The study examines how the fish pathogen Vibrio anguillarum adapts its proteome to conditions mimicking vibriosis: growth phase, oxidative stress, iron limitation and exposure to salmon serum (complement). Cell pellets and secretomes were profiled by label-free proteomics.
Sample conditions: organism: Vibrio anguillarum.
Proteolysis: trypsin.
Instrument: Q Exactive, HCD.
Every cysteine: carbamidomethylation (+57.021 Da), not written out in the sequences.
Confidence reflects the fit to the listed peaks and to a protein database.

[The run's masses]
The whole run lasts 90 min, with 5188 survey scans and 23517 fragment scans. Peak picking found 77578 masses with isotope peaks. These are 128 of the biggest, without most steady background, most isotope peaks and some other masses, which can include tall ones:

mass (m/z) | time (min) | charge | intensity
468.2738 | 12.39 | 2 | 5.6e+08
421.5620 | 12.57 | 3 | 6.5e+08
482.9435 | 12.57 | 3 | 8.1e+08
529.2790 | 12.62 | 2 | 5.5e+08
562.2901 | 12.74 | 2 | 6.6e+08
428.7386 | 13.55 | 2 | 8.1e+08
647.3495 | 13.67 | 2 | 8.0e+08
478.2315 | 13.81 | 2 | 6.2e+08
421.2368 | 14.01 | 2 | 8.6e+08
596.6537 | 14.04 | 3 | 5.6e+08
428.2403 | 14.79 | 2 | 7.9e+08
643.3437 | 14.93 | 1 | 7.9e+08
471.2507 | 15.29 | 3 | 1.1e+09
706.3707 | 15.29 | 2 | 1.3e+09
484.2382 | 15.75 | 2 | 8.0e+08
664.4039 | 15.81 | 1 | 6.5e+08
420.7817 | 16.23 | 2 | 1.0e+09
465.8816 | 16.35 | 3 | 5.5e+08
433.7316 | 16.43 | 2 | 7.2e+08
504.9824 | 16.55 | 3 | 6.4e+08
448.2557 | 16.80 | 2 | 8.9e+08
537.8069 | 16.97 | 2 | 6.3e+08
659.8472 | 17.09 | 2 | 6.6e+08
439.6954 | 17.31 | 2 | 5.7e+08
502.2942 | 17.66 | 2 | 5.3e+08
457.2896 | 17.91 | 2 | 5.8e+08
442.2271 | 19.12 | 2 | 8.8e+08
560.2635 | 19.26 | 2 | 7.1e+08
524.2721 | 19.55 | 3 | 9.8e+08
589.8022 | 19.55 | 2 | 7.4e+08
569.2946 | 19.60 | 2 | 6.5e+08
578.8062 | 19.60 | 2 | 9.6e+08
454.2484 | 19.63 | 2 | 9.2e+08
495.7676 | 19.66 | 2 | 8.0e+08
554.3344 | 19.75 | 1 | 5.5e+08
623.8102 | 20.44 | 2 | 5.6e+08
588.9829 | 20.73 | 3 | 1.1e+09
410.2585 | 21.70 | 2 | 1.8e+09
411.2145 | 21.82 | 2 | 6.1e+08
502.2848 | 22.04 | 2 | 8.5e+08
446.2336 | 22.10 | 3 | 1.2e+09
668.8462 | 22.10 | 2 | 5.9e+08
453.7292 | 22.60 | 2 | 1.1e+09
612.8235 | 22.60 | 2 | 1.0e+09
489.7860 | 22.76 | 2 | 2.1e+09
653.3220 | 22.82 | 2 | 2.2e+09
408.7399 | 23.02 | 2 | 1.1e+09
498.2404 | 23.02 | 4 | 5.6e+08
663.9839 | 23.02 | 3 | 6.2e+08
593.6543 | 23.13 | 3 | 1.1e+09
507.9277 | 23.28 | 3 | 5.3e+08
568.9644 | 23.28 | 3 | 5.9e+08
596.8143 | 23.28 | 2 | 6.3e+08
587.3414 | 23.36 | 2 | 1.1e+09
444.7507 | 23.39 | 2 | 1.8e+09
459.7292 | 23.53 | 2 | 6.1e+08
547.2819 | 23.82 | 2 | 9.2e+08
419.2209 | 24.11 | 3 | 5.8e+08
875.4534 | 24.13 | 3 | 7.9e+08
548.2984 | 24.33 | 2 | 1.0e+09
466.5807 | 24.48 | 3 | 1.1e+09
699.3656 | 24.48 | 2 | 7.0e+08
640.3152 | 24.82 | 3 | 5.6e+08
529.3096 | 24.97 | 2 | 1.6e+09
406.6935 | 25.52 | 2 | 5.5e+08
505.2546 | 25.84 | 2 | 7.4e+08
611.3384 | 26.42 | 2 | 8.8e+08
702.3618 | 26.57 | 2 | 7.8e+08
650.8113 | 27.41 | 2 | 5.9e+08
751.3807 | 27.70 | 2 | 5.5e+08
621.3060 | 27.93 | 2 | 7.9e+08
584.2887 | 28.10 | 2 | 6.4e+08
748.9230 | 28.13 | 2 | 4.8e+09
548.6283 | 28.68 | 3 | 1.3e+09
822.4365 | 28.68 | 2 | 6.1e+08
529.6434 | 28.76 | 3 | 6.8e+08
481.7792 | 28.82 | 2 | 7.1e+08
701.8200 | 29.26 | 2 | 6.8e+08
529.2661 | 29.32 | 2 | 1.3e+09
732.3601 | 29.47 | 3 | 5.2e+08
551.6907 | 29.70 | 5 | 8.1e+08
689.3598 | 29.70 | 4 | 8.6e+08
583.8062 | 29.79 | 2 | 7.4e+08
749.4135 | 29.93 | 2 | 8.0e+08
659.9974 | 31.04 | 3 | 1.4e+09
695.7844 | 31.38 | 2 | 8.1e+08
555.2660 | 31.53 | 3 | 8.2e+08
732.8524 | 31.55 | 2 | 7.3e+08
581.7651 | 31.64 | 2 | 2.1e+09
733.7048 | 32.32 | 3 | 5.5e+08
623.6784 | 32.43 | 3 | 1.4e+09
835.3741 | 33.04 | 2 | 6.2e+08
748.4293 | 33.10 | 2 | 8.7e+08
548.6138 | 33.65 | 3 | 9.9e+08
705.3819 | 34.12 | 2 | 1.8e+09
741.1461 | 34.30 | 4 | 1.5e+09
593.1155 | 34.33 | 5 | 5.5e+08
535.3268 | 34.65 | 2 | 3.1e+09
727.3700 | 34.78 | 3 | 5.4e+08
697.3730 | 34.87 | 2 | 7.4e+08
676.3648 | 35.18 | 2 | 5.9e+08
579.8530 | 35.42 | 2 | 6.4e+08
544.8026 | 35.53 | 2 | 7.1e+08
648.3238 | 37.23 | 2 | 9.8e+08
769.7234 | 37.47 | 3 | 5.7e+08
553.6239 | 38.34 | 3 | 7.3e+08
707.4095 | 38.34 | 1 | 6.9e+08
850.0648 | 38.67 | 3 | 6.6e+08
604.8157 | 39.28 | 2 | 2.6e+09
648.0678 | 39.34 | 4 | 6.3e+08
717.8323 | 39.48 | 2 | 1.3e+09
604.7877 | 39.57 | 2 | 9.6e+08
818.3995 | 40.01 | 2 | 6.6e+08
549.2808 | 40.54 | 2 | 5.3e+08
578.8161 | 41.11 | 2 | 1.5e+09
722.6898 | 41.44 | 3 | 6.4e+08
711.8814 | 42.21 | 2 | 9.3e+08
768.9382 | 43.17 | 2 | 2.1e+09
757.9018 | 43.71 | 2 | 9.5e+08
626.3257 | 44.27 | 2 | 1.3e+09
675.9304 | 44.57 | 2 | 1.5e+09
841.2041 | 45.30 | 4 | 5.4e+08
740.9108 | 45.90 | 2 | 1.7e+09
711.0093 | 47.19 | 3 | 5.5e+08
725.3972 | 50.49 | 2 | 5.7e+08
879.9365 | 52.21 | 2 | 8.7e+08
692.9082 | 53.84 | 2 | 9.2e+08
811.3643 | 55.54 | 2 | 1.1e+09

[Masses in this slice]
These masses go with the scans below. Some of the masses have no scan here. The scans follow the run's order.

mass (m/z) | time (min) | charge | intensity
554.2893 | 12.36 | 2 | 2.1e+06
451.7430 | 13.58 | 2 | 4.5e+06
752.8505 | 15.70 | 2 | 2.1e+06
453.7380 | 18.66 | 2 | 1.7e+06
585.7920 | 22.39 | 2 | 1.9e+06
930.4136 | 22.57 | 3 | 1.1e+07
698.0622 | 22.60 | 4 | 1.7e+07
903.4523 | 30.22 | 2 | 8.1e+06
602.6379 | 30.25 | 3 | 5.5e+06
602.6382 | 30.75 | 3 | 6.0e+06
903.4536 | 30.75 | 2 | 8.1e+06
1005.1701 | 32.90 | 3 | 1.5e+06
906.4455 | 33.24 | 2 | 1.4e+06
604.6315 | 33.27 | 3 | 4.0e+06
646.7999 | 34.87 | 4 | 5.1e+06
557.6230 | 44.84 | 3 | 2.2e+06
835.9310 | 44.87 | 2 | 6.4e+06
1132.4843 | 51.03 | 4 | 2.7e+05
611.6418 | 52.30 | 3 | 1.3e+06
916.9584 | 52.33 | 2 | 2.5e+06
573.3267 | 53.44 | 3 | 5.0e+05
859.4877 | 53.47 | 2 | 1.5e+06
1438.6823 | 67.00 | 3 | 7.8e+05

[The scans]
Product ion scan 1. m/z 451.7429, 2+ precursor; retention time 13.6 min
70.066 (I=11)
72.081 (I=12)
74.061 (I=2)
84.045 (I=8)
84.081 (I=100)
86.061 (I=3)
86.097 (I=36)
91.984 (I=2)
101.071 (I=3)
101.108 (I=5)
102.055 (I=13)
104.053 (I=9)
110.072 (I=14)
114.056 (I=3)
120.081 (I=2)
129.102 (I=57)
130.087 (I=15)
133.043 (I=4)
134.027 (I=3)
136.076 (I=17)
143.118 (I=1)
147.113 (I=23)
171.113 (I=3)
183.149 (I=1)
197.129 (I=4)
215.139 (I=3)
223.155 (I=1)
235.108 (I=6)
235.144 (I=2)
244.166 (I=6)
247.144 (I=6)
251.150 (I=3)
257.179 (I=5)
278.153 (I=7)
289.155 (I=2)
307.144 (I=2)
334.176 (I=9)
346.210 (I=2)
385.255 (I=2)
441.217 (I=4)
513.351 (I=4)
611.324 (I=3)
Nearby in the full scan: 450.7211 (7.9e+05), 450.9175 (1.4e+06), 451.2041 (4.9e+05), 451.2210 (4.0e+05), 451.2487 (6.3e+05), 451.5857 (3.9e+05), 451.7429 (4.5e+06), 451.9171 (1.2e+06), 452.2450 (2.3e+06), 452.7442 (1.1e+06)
Explained peaks:
- y1, 147.113
- y2, 278.153
- y3, 441.217
- y5, 611.324
- y1-H2O, 129.102
- y1-NH3, 130.087
- a1, 101.108
- int(YAV), 334.176
- Imm-V, 72.081
- Imm-K-NH3, 84.081
- Imm-M, 104.053
- Imm-Y, 136.076
Sequences that fit:
1) KYAVYMK (confidence 98%)

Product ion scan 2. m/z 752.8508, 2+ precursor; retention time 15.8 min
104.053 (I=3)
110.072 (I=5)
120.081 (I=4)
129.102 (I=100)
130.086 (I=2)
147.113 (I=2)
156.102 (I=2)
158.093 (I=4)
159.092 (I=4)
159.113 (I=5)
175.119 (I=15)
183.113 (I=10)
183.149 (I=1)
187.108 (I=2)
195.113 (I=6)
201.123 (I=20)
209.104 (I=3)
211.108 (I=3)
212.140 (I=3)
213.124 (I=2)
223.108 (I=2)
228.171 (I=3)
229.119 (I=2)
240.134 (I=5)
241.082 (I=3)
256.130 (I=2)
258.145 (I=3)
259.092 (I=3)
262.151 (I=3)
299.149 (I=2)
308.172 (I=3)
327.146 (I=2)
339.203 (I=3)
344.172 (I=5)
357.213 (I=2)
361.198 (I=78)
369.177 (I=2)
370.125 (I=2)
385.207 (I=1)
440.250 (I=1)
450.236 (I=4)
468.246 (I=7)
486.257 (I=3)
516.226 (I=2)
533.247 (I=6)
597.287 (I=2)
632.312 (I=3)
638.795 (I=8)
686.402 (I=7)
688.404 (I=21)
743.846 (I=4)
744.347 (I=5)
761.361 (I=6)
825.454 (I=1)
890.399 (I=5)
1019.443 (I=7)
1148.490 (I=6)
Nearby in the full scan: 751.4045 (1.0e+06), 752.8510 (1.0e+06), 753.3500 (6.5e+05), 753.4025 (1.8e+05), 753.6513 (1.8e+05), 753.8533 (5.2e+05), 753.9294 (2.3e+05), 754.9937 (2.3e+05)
Explained peaks:
- y1, 175.119
- y2, 361.198
- y4, 533.247
- y5, 632.312
- y6, 761.361
- y7, 890.399
- y8, 1019.443
- y9, 1148.490
- y10^2+, 638.795
- b2, 229.119
- b3, 357.213
- b4, 486.257
- b6, 744.347
- y1-NH3, 158.093
- y2-NH3, 344.172
- b2-H2O, 211.108
- b3-H2O, 339.203
- b4-H2O, 468.246
- b5-H2O, 597.287
- a2, 201.123
- parent-H2O^2+, 743.846
- int(VK), 228.171
- int(KE-H2O), 240.134
- int(EE-H2O), 241.082
- int(KE), 258.145
- int(EE), 259.092
- Imm-W, 159.092
Sequences that fit:
1) EVKEEEEVGDWR (confidence 99%)

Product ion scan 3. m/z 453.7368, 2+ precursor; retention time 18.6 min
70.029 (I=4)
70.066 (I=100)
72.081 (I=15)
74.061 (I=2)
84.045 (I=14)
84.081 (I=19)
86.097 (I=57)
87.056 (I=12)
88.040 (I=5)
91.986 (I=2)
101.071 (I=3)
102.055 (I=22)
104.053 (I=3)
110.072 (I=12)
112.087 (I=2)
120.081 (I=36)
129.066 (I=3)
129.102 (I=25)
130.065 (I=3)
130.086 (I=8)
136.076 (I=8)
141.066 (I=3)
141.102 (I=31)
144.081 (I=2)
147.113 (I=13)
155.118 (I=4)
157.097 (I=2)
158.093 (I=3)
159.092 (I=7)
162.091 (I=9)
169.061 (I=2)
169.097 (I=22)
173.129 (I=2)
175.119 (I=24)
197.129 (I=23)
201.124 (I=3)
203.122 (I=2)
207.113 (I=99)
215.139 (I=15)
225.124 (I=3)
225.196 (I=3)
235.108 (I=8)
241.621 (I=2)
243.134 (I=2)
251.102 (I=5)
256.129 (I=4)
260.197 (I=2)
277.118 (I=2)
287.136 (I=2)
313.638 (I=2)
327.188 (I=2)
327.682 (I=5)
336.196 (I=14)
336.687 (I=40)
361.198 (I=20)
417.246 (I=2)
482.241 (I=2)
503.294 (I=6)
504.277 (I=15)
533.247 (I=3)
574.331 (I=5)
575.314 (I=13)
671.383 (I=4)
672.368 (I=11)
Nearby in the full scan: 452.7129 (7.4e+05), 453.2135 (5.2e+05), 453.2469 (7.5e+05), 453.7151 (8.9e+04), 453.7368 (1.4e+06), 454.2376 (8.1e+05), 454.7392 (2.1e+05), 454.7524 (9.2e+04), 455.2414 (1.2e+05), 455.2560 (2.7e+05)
Explained peaks:
- y1, 175.119
- y3, 417.246
- y4, 504.277
- y5, 575.314
- y6, 672.368
- y6^2+, 336.687
- b2, 235.108
- y1-NH3, 158.093
- y2-NH3, 287.136
- y6-H2O^2+, 327.682
- a2, 207.113
- int(PA-CO), 141.102
- int(PA), 169.097
- int(SL-CO), 173.129
- int(SL), 201.124
- int(LQ(deam)-CO), 215.139
- int(LQ(deam)), 243.134
- int(PAS), 256.129
- Imm-P, 70.066
- Imm-L/I, 86.097
- Imm-R-NH3, 112.087
- Imm-F, 120.081
Sequences that fit:
1) SFPASLQ(deam)R (confidence 98%)

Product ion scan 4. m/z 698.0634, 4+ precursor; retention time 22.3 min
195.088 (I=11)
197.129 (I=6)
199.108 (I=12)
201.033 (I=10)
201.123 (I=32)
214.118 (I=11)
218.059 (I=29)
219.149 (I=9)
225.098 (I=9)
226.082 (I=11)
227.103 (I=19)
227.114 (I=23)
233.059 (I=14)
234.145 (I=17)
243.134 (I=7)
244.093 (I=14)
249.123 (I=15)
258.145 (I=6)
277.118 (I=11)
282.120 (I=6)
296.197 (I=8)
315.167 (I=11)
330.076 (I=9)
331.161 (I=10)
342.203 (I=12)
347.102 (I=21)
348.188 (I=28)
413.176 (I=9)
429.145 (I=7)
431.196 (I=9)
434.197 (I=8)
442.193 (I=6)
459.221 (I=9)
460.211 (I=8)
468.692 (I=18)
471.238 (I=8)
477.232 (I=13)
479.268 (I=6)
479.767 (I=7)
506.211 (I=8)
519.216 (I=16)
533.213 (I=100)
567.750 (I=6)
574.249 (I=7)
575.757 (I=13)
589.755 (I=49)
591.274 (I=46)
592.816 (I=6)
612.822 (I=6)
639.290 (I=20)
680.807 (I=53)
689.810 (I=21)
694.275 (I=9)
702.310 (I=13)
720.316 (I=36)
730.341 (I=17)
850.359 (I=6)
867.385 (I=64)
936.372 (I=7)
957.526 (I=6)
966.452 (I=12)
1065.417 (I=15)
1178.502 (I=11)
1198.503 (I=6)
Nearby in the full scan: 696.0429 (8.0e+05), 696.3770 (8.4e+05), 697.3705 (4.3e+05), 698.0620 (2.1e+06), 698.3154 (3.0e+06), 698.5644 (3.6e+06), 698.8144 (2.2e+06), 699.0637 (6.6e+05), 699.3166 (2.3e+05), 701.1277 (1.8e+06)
Explained peaks:
- y2, 234.145
- y3, 348.188
- y4, 477.232
- y5, 591.274
- y6, 720.316
- y7, 867.385
- y7^2+, 434.197
- y8, 966.452
- b2, 225.098
- b5, 506.211
- b7, 694.275
- y3-NH3, 331.161
- y4-H2O, 459.221
- y5-NH3, 574.249
- y6-H2O, 702.310
- y7-NH3, 850.359
- int(SHG), 282.120
- int(TVN), 315.167
- int(EIV), 342.203
Sequences that fit:
1) SHSHGMGGQEIVTVNCEVFENENSK (confidence 90%)

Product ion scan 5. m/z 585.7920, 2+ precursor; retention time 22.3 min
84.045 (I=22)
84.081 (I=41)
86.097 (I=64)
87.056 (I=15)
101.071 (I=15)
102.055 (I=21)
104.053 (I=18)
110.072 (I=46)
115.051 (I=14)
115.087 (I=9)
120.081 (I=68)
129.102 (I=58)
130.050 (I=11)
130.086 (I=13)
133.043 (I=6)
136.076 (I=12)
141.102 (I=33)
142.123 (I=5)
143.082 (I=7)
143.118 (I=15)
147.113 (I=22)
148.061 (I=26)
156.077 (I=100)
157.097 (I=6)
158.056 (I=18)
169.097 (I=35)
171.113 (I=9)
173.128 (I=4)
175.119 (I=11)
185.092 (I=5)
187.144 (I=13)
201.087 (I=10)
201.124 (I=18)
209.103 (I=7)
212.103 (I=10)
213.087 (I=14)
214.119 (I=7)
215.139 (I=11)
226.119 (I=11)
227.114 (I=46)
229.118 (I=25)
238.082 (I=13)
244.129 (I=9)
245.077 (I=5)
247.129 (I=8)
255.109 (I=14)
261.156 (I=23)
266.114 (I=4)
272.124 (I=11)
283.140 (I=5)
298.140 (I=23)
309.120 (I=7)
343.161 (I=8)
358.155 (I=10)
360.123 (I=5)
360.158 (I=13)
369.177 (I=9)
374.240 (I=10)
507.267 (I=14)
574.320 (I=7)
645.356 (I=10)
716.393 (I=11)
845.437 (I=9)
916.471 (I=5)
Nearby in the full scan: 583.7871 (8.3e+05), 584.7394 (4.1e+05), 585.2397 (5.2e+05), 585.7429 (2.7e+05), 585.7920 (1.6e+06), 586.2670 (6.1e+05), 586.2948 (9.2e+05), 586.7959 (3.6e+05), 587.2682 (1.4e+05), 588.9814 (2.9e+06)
Explained peaks:
- y1, 147.113
- y2, 261.156
- y3, 374.240
- y5, 574.320
- y6, 645.356
- y7, 716.393
- y8, 845.437
- y9, 916.471
- y10^2+, 507.267
- b1, 158.056
- b2, 255.109
- y1-H2O, 129.102
- y1-NH3, 130.086
- y2-NH3, 244.129
- b2-NH3, 238.082
- b3-NH3, 309.120
- a2, 227.114
- int(AAA), 214.119
- int(AEA), 272.124
- int(PAE), 298.140
- int(AEAA), 343.161
- int(PAEA), 369.177
- Imm-E-H2O, 84.045
- Imm-K-NH3, 84.081
- Imm-L/I, 86.097
- Imm-N, 87.056
- Imm-E, 102.055
Sequences that fit:
1) (carb)-NPAEAAAEINK (confidence 75%)

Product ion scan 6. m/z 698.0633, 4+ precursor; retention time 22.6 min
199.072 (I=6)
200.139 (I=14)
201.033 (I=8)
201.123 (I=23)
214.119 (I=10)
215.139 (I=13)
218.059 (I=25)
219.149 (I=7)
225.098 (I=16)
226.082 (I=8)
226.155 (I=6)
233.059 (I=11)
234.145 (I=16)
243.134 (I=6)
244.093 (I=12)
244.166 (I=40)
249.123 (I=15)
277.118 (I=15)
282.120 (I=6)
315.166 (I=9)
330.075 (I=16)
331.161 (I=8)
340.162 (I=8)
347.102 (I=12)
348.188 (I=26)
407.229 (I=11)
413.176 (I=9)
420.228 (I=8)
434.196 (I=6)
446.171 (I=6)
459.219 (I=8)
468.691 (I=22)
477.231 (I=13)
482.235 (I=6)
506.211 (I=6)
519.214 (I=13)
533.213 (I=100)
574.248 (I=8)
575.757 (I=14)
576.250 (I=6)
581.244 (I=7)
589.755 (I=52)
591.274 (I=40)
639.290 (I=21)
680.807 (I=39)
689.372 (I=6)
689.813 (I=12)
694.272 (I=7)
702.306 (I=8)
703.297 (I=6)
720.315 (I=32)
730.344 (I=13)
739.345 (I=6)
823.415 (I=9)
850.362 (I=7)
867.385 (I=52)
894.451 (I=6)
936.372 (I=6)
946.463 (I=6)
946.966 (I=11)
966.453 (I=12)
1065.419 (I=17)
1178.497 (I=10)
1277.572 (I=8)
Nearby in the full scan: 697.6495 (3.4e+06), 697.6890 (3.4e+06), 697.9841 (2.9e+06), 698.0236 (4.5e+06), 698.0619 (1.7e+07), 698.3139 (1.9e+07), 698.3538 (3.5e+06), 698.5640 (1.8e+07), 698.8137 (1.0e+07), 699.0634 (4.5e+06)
Same precursor as scan 4 and at about the same time. The peaks in common include that scan's y2, y3, y4, y5, y6, y7, y7^2+ and y8.
Explained peaks:
- y2, 234.145
- y3, 348.188
- y4, 477.231
- y5, 591.274
- y6, 720.315
- y7, 867.385
- y7^2+, 434.196
- y8, 966.453
- b2, 225.098
- b5, 506.211
- b7, 694.272
- y3-NH3, 331.161
- y4-H2O, 459.219
- y5-NH3, 574.248
- y6-H2O, 702.306
- y7-NH3, 850.362
- int(SHG), 282.120
- int(TVN), 315.166
Sequences that fit:
1) SHSHGMGGQEIVTVNCEVFENENSK (confidence 90%)

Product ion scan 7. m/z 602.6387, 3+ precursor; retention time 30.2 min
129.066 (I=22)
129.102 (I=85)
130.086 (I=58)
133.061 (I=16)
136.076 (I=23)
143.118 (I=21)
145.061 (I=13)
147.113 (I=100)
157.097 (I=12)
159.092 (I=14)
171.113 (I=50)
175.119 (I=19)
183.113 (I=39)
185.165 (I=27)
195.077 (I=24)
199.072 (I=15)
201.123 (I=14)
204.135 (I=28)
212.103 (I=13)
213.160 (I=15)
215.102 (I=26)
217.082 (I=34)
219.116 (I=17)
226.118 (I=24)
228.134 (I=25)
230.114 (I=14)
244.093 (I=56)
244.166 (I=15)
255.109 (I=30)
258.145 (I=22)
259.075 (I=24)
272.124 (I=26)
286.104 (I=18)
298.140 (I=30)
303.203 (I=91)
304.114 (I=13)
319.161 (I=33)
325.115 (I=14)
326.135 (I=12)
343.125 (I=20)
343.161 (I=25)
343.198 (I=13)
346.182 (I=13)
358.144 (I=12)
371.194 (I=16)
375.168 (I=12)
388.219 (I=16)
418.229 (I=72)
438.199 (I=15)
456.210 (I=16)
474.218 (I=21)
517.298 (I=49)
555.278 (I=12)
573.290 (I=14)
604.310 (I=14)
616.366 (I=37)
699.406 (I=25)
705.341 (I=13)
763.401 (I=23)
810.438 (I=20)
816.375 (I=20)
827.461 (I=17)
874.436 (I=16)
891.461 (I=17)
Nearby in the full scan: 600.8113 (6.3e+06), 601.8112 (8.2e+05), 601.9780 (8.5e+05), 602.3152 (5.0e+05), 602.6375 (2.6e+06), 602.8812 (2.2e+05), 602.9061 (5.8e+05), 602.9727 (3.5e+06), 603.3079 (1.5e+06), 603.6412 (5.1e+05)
Explained peaks:
- y1, 147.113
- y3, 303.203
- y4, 418.229
- y5, 517.298
- y6, 616.366
- y7, 763.401
- y8, 891.461
- b2, 171.113
- b3, 258.145
- b5, 474.218
- b6, 573.290
- b8, 816.375
- y1-H2O, 129.102
- y1-NH3, 130.086
- y7-CH4SO, 699.406
- y8-CH4SO, 827.461
- y8-NH3, 874.436
- b5-H2O, 456.210
- b6-H2O, 555.278
- a2, 143.118
- int(VDG), 272.124
- int(SSE-H2O), 286.104
- int(SSE), 304.114
- int(VDQ), 343.161
- int(M(ox)VV), 346.182
- int(VVDG), 371.194
- int(VQM(ox)), 375.168
Sequences that fit:
1) LGSSEVDQVQM(ox)VVDGVK (confidence 99%)

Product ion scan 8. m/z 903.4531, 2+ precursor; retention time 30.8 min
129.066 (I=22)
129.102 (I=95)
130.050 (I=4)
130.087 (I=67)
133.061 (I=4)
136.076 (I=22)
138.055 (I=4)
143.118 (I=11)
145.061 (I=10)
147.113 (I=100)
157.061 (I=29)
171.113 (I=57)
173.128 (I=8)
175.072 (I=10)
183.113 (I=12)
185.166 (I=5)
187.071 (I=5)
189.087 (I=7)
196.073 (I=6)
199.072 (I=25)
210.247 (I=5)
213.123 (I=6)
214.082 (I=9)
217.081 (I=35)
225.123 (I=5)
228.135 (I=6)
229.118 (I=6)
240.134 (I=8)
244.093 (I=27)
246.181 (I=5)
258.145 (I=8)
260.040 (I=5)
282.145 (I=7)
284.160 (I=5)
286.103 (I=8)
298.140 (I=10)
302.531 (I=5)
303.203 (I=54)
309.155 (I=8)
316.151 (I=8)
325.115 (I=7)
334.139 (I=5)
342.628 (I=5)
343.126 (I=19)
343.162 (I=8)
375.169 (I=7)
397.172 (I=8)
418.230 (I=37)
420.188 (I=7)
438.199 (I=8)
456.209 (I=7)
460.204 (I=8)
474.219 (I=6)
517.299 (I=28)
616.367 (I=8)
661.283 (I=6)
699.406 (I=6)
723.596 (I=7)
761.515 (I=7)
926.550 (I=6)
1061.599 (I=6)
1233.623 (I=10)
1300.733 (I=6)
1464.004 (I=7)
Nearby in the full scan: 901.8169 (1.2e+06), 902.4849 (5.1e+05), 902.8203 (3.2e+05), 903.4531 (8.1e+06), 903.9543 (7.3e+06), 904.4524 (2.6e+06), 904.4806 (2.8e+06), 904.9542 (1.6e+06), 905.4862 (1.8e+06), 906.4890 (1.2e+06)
The same neutral mass as scan 7, at another charge. The peaks in common include that scan's b2, b3, b5, y1, y3, y4, y5 and y6.
Explained peaks:
- y1, 147.113
- y2, 246.181
- y3, 303.203
- y4, 418.230
- y5, 517.299
- y6, 616.367
- y11, 1233.623
- b2, 171.113
- b3, 258.145
- b5, 474.219
- y1-H2O, 129.102
- y1-NH3, 130.087
- y7-CH4SO, 699.406
- b3-H2O, 240.134
- b5-H2O, 456.209
- a2, 143.118
- int(GS), 145.061
- int(SS-H2O), 157.061
- int(SS), 175.072
- int(SE-CO), 189.087
- int(SE-H2O), 199.072
- int(SE), 217.081
- int(QV), 228.135
- int(EV), 229.118
- int(DQ), 244.093
- int(SEV-H2O), 298.140
- int(SEV), 316.151
- int(VDQ), 343.162
- int(VQM(ox)), 375.169
Sequences that fit:
1) LGSSEVDQVQM(ox)VVDGVK (confidence 99%)

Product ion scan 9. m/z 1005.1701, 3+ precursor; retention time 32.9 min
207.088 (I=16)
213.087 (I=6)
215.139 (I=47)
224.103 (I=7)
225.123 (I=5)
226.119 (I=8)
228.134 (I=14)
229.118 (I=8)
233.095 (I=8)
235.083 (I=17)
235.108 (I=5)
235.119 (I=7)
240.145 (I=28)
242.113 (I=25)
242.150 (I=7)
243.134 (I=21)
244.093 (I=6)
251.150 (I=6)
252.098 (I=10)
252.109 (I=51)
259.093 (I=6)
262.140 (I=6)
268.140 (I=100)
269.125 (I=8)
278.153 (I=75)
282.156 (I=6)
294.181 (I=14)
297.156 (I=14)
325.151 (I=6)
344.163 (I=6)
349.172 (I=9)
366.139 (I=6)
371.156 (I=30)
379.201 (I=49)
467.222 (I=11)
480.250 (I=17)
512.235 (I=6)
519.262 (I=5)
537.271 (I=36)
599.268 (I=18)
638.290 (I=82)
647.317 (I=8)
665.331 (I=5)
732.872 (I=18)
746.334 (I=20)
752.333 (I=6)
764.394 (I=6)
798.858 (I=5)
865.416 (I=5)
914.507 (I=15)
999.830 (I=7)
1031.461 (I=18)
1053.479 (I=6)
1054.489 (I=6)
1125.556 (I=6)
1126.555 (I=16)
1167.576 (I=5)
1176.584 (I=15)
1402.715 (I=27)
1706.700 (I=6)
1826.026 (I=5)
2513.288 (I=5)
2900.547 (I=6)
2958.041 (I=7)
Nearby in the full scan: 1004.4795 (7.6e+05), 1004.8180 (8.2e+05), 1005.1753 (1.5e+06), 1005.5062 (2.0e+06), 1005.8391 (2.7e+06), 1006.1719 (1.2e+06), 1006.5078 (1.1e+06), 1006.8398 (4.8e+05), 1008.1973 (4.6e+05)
Explained peaks:
- y2, 278.153
- y3, 379.201
- y4, 480.250
- y5, 537.271
- y6, 665.331
- y7, 764.394
- b2, 268.140
- b6, 638.290
- b7, 752.333
- b8, 865.416
- b10, 1053.479
- b14^2+, 732.872
- b21^2+, 1125.556
- y5-H2O, 519.262
- y6-H2O, 647.317
- a2, 240.145
- int(NI), 228.134
- int(EV), 229.118
- int(TM), 233.095
- int(AY), 235.108
- int(GIA), 242.150
- int(EE), 259.093
- int(PPV), 294.181
- int(PTGD), 371.156
- b10 13C, 1054.489
Sequences that fit:
1) (pyro)-QRPTGDNIMGIAARPPVAYEEVQGTTMK (confidence 90%)

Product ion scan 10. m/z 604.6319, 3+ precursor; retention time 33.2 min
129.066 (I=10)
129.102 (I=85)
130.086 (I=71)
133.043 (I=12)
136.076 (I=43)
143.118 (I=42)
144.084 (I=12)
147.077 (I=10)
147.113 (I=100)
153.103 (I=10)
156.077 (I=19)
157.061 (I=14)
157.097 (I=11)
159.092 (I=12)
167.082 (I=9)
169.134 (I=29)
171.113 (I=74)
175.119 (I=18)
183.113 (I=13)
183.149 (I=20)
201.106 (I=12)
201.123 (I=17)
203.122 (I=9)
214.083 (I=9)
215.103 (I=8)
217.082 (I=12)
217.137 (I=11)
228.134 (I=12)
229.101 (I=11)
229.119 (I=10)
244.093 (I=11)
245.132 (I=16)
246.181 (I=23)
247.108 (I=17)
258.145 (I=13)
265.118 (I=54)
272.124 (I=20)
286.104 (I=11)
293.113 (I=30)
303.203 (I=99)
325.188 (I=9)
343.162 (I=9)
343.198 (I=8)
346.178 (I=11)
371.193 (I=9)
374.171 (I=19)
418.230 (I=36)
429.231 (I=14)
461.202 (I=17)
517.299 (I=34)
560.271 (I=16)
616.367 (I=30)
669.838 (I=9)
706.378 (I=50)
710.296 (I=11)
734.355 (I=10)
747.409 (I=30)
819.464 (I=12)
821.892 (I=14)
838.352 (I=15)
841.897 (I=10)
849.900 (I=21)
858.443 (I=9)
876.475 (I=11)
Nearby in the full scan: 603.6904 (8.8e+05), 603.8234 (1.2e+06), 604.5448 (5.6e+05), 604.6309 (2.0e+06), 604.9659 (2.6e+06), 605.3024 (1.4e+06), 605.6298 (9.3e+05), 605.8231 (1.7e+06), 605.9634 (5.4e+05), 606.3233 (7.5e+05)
Against scan 7, this peptide measures about 5.98 Da heavier. The peaks in common include scan 7's b2, b3, y1, y3, y4, y5 and y6.
Explained peaks:
- y1, 147.113
- y2, 246.181
- y3, 303.203
- y4, 418.230
- y5, 517.299
- y6, 616.367
- y7, 747.409
- y12^2+, 669.838
- y13^2+, 734.355
- y16^2+, 849.900
- b2, 171.113
- b3, 258.145
- b7, 710.296
- b8, 838.352
- y1-H2O, 129.102
- y1-NH3, 130.086
- y4-NH3^2+, 201.106
- y8-NH3, 858.443
- y8-H2O^2+, 429.231
- b2-H2O, 153.103
- a2, 143.118
- int(GV), 157.097
- int(EV-CO), 201.123
- int(VD), 215.103
- int(SE), 217.082
- int(QV), 228.134
- int(EV), 229.119
- int(VDG), 272.124
- int(VVDG), 371.193
Sequences that fit:
1) LGSSEVDQVQMVVDGVK, carrying a sodium ion in place of a proton (+21.982 Da) at an undetermined site (confidence 90%)

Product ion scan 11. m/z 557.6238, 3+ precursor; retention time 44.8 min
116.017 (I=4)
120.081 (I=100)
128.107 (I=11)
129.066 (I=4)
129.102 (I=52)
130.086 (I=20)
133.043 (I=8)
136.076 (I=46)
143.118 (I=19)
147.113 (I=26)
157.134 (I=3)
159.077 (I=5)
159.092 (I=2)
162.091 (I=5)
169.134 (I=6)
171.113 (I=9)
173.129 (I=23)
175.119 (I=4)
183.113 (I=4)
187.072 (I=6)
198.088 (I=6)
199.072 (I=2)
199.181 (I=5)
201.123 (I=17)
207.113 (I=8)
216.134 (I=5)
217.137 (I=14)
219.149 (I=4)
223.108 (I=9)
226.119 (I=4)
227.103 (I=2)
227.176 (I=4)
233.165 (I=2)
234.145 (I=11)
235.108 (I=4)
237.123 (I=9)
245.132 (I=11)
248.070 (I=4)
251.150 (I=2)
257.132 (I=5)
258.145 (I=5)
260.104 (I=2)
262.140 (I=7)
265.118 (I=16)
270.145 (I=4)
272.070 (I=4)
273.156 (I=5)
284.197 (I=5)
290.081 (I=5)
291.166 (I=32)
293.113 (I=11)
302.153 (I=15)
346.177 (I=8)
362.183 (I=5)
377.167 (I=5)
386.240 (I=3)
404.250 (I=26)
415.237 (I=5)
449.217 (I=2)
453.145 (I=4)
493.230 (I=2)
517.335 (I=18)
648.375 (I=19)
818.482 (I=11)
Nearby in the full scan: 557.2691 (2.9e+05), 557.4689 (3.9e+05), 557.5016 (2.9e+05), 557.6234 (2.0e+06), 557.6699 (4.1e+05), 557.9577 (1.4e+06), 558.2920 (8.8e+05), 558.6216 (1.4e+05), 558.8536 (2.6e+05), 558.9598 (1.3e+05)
Explained peaks:
- y1, 147.113
- y2, 234.145
- y3, 291.166
- y4, 404.250
- y5, 517.335
- y6, 648.375
- y8, 818.482
- b2, 201.123
- b4, 493.230
- y1-H2O, 129.102
- y1-NH3, 130.086
- y2-H2O, 216.134
- y3-H2O, 273.156
- y4-H2O, 386.240
- b2-H2O, 183.113
- b3-H2O, 346.177
- a2, 173.129
- int(SLG), 258.145
- int(LGL), 284.197
- int(GLM), 302.153
- int(LGLM), 415.237
- int(YEC), 453.145
- Imm-C(cam), 133.043
- Imm-Y, 136.076
Sequences that fit:
1) VTYECSLGLMLLGSK (confidence 99%)

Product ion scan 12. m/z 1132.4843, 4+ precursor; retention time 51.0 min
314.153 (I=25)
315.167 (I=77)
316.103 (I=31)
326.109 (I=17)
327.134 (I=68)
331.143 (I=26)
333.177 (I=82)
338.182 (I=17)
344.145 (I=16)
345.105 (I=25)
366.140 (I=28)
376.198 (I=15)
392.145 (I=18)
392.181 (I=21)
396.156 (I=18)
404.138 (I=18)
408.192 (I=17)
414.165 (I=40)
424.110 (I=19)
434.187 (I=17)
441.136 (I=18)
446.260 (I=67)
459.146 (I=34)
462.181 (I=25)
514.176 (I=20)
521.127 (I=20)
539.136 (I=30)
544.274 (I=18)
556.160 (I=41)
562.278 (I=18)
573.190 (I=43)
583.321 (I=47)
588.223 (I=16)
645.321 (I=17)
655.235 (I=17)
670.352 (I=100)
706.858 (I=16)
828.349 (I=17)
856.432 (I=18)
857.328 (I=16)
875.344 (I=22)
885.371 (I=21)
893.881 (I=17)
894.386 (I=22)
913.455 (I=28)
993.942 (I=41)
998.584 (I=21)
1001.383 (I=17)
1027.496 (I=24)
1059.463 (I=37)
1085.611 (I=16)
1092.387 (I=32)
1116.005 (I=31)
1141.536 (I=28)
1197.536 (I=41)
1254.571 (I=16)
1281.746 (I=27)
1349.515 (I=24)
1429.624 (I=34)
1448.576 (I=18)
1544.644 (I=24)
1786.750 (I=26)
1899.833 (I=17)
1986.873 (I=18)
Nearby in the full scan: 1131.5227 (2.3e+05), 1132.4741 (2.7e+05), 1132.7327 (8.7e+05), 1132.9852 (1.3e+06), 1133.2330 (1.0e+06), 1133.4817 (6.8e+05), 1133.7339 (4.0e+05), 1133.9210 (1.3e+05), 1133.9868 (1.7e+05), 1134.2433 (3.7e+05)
Explained peaks:
- y3, 333.177
- y4, 446.260
- y5, 583.321
- y6, 670.352
- y7, 856.432
- y8, 913.455
- y9, 1027.496
- y10, 1141.536
- y12, 1429.624
- y13, 1544.644
- y15, 1786.750
- y15^2+, 893.881
- y16, 1899.833
- y17, 1986.873
- y17^2+, 993.942
- y18^2+, 1059.463
- y19^2+, 1116.005
- y20^2+, 1197.536
- b2, 327.134
- b3, 414.165
- b7, 875.344
- b9, 1092.387
- b11, 1349.515
- b12, 1448.576
- y3-H2O, 315.167
- y14-NH3^2+, 828.349
- y15-NH3^2+, 885.371
- b3-H2O, 396.156
- b7-H2O, 857.328
- int(SHI), 338.182
- int(DDI), 344.145
- int(NDD), 345.105
- int(DIY), 392.181
- int(GCW), 404.138
- int(YLM), 408.192
- int(NNDD), 459.146
- int(CGPF), 462.181
- y15^2+ 13C, 894.386
Sequences that fit:
1) YYSCGPFGCWAVNNNDDIYLMSLNQDCQNNGWSHIEGK (confidence 99%)

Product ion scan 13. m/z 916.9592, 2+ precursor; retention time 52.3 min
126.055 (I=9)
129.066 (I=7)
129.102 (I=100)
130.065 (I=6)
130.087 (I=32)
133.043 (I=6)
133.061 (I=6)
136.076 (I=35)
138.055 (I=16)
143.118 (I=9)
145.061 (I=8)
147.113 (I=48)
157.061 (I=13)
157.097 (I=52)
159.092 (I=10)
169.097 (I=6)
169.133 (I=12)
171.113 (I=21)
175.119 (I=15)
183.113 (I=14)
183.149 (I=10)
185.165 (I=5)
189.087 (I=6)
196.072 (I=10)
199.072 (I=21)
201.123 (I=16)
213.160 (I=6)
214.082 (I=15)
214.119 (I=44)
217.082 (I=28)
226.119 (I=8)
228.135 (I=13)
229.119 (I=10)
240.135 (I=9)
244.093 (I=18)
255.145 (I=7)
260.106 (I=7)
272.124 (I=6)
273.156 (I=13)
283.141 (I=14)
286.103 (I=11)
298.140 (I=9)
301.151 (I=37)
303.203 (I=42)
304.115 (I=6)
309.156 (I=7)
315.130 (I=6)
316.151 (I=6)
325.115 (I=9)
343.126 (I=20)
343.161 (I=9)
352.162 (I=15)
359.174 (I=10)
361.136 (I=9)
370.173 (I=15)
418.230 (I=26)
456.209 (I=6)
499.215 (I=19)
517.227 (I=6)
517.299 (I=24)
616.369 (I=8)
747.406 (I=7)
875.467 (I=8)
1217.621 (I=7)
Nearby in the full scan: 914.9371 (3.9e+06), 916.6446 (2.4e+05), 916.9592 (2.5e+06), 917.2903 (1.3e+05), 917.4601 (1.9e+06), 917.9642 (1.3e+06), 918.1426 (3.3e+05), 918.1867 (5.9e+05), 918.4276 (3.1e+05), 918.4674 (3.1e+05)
Relative to scan 10, this peptide measures about 21.03 Da heavier. Shared peaks include scan 10's y1, y3, y4, y5, y6 and y7.
Explained peaks:
- y1, 147.113
- y3, 303.203
- y4, 418.230
- y5, 517.299
- y6, 616.369
- y7, 747.406
- y8, 875.467
- y11, 1217.621
- b1, 157.097
- b2, 214.119
- b3, 301.151
- b5, 517.227
- y1-NH3, 130.087
- b3-H2O, 283.141
- b4-H2O, 370.173
- b5-H2O, 499.215
- a1, 129.102
- a3, 273.156
- int(GS), 145.061
- int(SE-CO), 189.087
- int(SE-H2O), 199.072
- int(EV-CO), 201.123
- int(SE), 217.082
- int(QV), 228.135
- int(EV), 229.119
- int(DQ), 244.093
- int(QM), 260.106
- int(VDG), 272.124
- int(SSE-H2O), 286.103
- int(SEV-H2O), 298.140
- int(SSE), 304.115
- int(SEV), 316.151
- int(VDQ), 343.161
- int(VQM), 359.174
- int(GSSE), 361.136
Sequences that fit:
1) (carb)-LGSSEVDQVQMVVDGVK (confidence 90%)

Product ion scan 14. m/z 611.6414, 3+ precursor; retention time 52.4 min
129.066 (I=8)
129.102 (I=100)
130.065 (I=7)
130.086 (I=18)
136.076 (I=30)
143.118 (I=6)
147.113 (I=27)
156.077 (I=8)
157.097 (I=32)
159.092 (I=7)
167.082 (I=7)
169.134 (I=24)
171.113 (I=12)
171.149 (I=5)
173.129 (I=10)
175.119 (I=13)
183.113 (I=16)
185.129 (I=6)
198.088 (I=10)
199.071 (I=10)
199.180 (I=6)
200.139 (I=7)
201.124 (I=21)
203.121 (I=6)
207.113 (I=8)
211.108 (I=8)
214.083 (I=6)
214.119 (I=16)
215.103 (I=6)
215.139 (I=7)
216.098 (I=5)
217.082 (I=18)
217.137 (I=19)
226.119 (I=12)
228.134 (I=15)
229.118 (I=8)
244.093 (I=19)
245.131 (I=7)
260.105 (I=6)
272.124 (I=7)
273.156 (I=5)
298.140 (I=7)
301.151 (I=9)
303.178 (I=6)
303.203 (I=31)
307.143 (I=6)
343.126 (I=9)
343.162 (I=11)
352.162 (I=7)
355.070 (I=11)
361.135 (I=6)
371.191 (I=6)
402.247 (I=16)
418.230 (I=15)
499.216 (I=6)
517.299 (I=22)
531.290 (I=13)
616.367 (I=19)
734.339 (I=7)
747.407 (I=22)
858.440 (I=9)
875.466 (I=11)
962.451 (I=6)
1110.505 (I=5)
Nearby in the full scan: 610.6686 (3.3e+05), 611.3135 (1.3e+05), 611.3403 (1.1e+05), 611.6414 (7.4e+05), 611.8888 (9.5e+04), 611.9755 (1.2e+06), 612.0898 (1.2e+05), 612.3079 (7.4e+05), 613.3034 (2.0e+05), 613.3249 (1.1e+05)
The same neutral mass as scan 13, in a different charge state and at about the same time. The peaks in common include that scan's b3, y1, y3, y4, y5, y6, y7 and y8.
Explained peaks:
- y1, 147.113
- y3, 303.203
- y4, 418.230
- y5, 517.299
- y6, 616.367
- y7, 747.407
- y8, 875.466
- b1, 157.097
- b2, 214.119
- b3, 301.151
- y1-NH3, 130.086
- y8-NH3, 858.440
- b5-H2O, 499.216
- a1, 129.102
- a3, 273.156
- int(SE-H2O), 199.071
- int(QV-CO), 200.139
- int(EV-CO), 201.124
- int(EV-H2O), 211.108
- int(VD), 215.103
- int(DQ-CO), 216.098
- int(SE), 217.082
- int(QV), 228.134
- int(EV), 229.118
- int(DQ), 244.093
- int(QM), 260.105
- int(VDG), 272.124
- int(VDQ), 343.162
- int(GSSE), 361.135
- int(VVDG), 371.191
Sequences that fit:
1) (carb)-LGSSEVDQVQMVVDGVK (confidence 90%)

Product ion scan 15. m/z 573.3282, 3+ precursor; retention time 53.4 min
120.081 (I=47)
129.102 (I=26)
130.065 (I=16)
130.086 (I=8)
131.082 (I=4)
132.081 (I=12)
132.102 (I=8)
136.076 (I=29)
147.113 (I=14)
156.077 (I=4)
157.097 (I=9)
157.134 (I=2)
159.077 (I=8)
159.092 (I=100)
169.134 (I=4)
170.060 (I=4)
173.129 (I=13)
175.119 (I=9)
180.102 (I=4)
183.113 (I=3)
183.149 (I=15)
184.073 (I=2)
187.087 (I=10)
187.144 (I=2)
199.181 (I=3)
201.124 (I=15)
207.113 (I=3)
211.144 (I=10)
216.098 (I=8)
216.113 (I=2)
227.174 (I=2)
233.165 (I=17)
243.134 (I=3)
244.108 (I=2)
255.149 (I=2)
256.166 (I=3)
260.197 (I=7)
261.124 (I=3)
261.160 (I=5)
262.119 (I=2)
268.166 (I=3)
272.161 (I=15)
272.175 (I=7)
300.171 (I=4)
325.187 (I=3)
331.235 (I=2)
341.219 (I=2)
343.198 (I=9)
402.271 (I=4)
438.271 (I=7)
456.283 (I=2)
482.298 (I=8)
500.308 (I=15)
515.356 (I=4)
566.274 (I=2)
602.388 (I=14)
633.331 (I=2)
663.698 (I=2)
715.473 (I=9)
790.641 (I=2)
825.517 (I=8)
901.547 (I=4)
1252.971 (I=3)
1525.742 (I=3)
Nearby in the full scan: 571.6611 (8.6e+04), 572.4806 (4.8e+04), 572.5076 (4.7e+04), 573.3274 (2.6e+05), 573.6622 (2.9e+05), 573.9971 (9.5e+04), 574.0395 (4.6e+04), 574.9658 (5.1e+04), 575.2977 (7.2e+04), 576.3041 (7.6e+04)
Explained peaks:
- y1, 147.113
- y2, 260.197
- y3, 331.235
- y4, 402.271
- y5, 515.356
- y6, 602.388
- y7, 715.473
- y8, 901.547
- b2, 261.160
- y1-H2O, 129.102
- y1-NH3, 130.086
- a2, 233.165
- int(IS-CO), 173.129
- int(IS-H2O), 183.113
- int(IS), 201.124
- int(NT), 216.098
- int(LAA), 256.166
- int(FN), 262.119
- int(SLA), 272.161
- int(LW-CO), 272.175
- int(LW), 300.171
- int(SLAA), 343.198
- Imm-F, 120.081
- Imm-W, 159.092
Sequences that fit:
1) IFNTNNLWISLAAIK (confidence 99%)

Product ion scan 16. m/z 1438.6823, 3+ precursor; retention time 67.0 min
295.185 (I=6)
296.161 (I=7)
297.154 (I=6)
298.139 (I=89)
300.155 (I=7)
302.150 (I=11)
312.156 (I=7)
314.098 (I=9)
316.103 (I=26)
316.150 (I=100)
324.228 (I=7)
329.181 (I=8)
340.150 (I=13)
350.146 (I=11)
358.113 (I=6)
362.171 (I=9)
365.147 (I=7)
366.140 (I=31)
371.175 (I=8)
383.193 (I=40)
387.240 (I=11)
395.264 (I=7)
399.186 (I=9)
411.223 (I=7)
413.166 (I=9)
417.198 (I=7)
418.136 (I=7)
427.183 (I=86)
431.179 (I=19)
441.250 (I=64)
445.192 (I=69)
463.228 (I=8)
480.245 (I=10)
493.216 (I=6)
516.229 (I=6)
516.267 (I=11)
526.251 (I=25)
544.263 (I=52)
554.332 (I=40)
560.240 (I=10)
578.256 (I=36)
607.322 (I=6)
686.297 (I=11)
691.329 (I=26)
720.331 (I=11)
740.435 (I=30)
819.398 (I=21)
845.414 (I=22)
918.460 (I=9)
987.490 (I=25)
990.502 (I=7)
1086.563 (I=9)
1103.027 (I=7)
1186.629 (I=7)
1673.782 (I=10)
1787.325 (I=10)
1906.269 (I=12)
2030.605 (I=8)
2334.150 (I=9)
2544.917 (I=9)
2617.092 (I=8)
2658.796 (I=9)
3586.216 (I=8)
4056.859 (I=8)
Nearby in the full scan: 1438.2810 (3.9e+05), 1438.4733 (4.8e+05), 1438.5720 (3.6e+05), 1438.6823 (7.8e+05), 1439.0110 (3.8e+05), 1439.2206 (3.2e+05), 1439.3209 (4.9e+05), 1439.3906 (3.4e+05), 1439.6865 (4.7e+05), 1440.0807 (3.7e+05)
Explained peaks: no assignments
Sequences that fit: not identified

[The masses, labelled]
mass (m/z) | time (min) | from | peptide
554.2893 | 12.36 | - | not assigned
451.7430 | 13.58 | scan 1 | KYAVYMK
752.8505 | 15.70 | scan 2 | EVKEEEEVGDWR
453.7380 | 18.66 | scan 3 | SFPASLQ(deam)R
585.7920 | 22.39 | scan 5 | (carb)-NPAEAAAEINK (uncertain)
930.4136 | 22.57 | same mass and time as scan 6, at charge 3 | SHSHGMGGQEIVTVNCEVFENENSK
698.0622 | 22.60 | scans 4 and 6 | SHSHGMGGQEIVTVNCEVFENENSK
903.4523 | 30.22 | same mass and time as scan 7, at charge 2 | LGSSEVDQVQM(ox)VVDGVK
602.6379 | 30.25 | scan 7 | LGSSEVDQVQM(ox)VVDGVK
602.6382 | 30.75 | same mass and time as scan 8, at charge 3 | LGSSEVDQVQM(ox)VVDGVK
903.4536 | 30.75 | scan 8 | LGSSEVDQVQM(ox)VVDGVK
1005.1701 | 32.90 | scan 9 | (pyro)-QRPTGDNIMGIAARPPVAYEEVQGTTMK
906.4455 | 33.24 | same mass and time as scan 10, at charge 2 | LGSSEVDQVQMVVDGVK plus a sodium ion in place of a proton (+21.982 Da), site not determined
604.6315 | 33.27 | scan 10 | LGSSEVDQVQMVVDGVK plus a sodium ion in place of a proton (+21.982 Da), site not determined
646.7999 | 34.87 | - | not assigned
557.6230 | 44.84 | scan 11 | VTYECSLGLMLLGSK
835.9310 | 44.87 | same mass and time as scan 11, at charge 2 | VTYECSLGLMLLGSK
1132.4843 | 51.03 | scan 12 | YYSCGPFGCWAVNNNDDIYLMSLNQDCQNNGWSHIEGK
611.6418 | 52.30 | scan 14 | (carb)-LGSSEVDQVQMVVDGVK
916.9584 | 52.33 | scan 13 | (carb)-LGSSEVDQVQMVVDGVK
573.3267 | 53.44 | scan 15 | IFNTNNLWISLAAIK
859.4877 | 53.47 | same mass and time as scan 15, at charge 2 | IFNTNNLWISLAAIK
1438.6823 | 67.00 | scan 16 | not assigned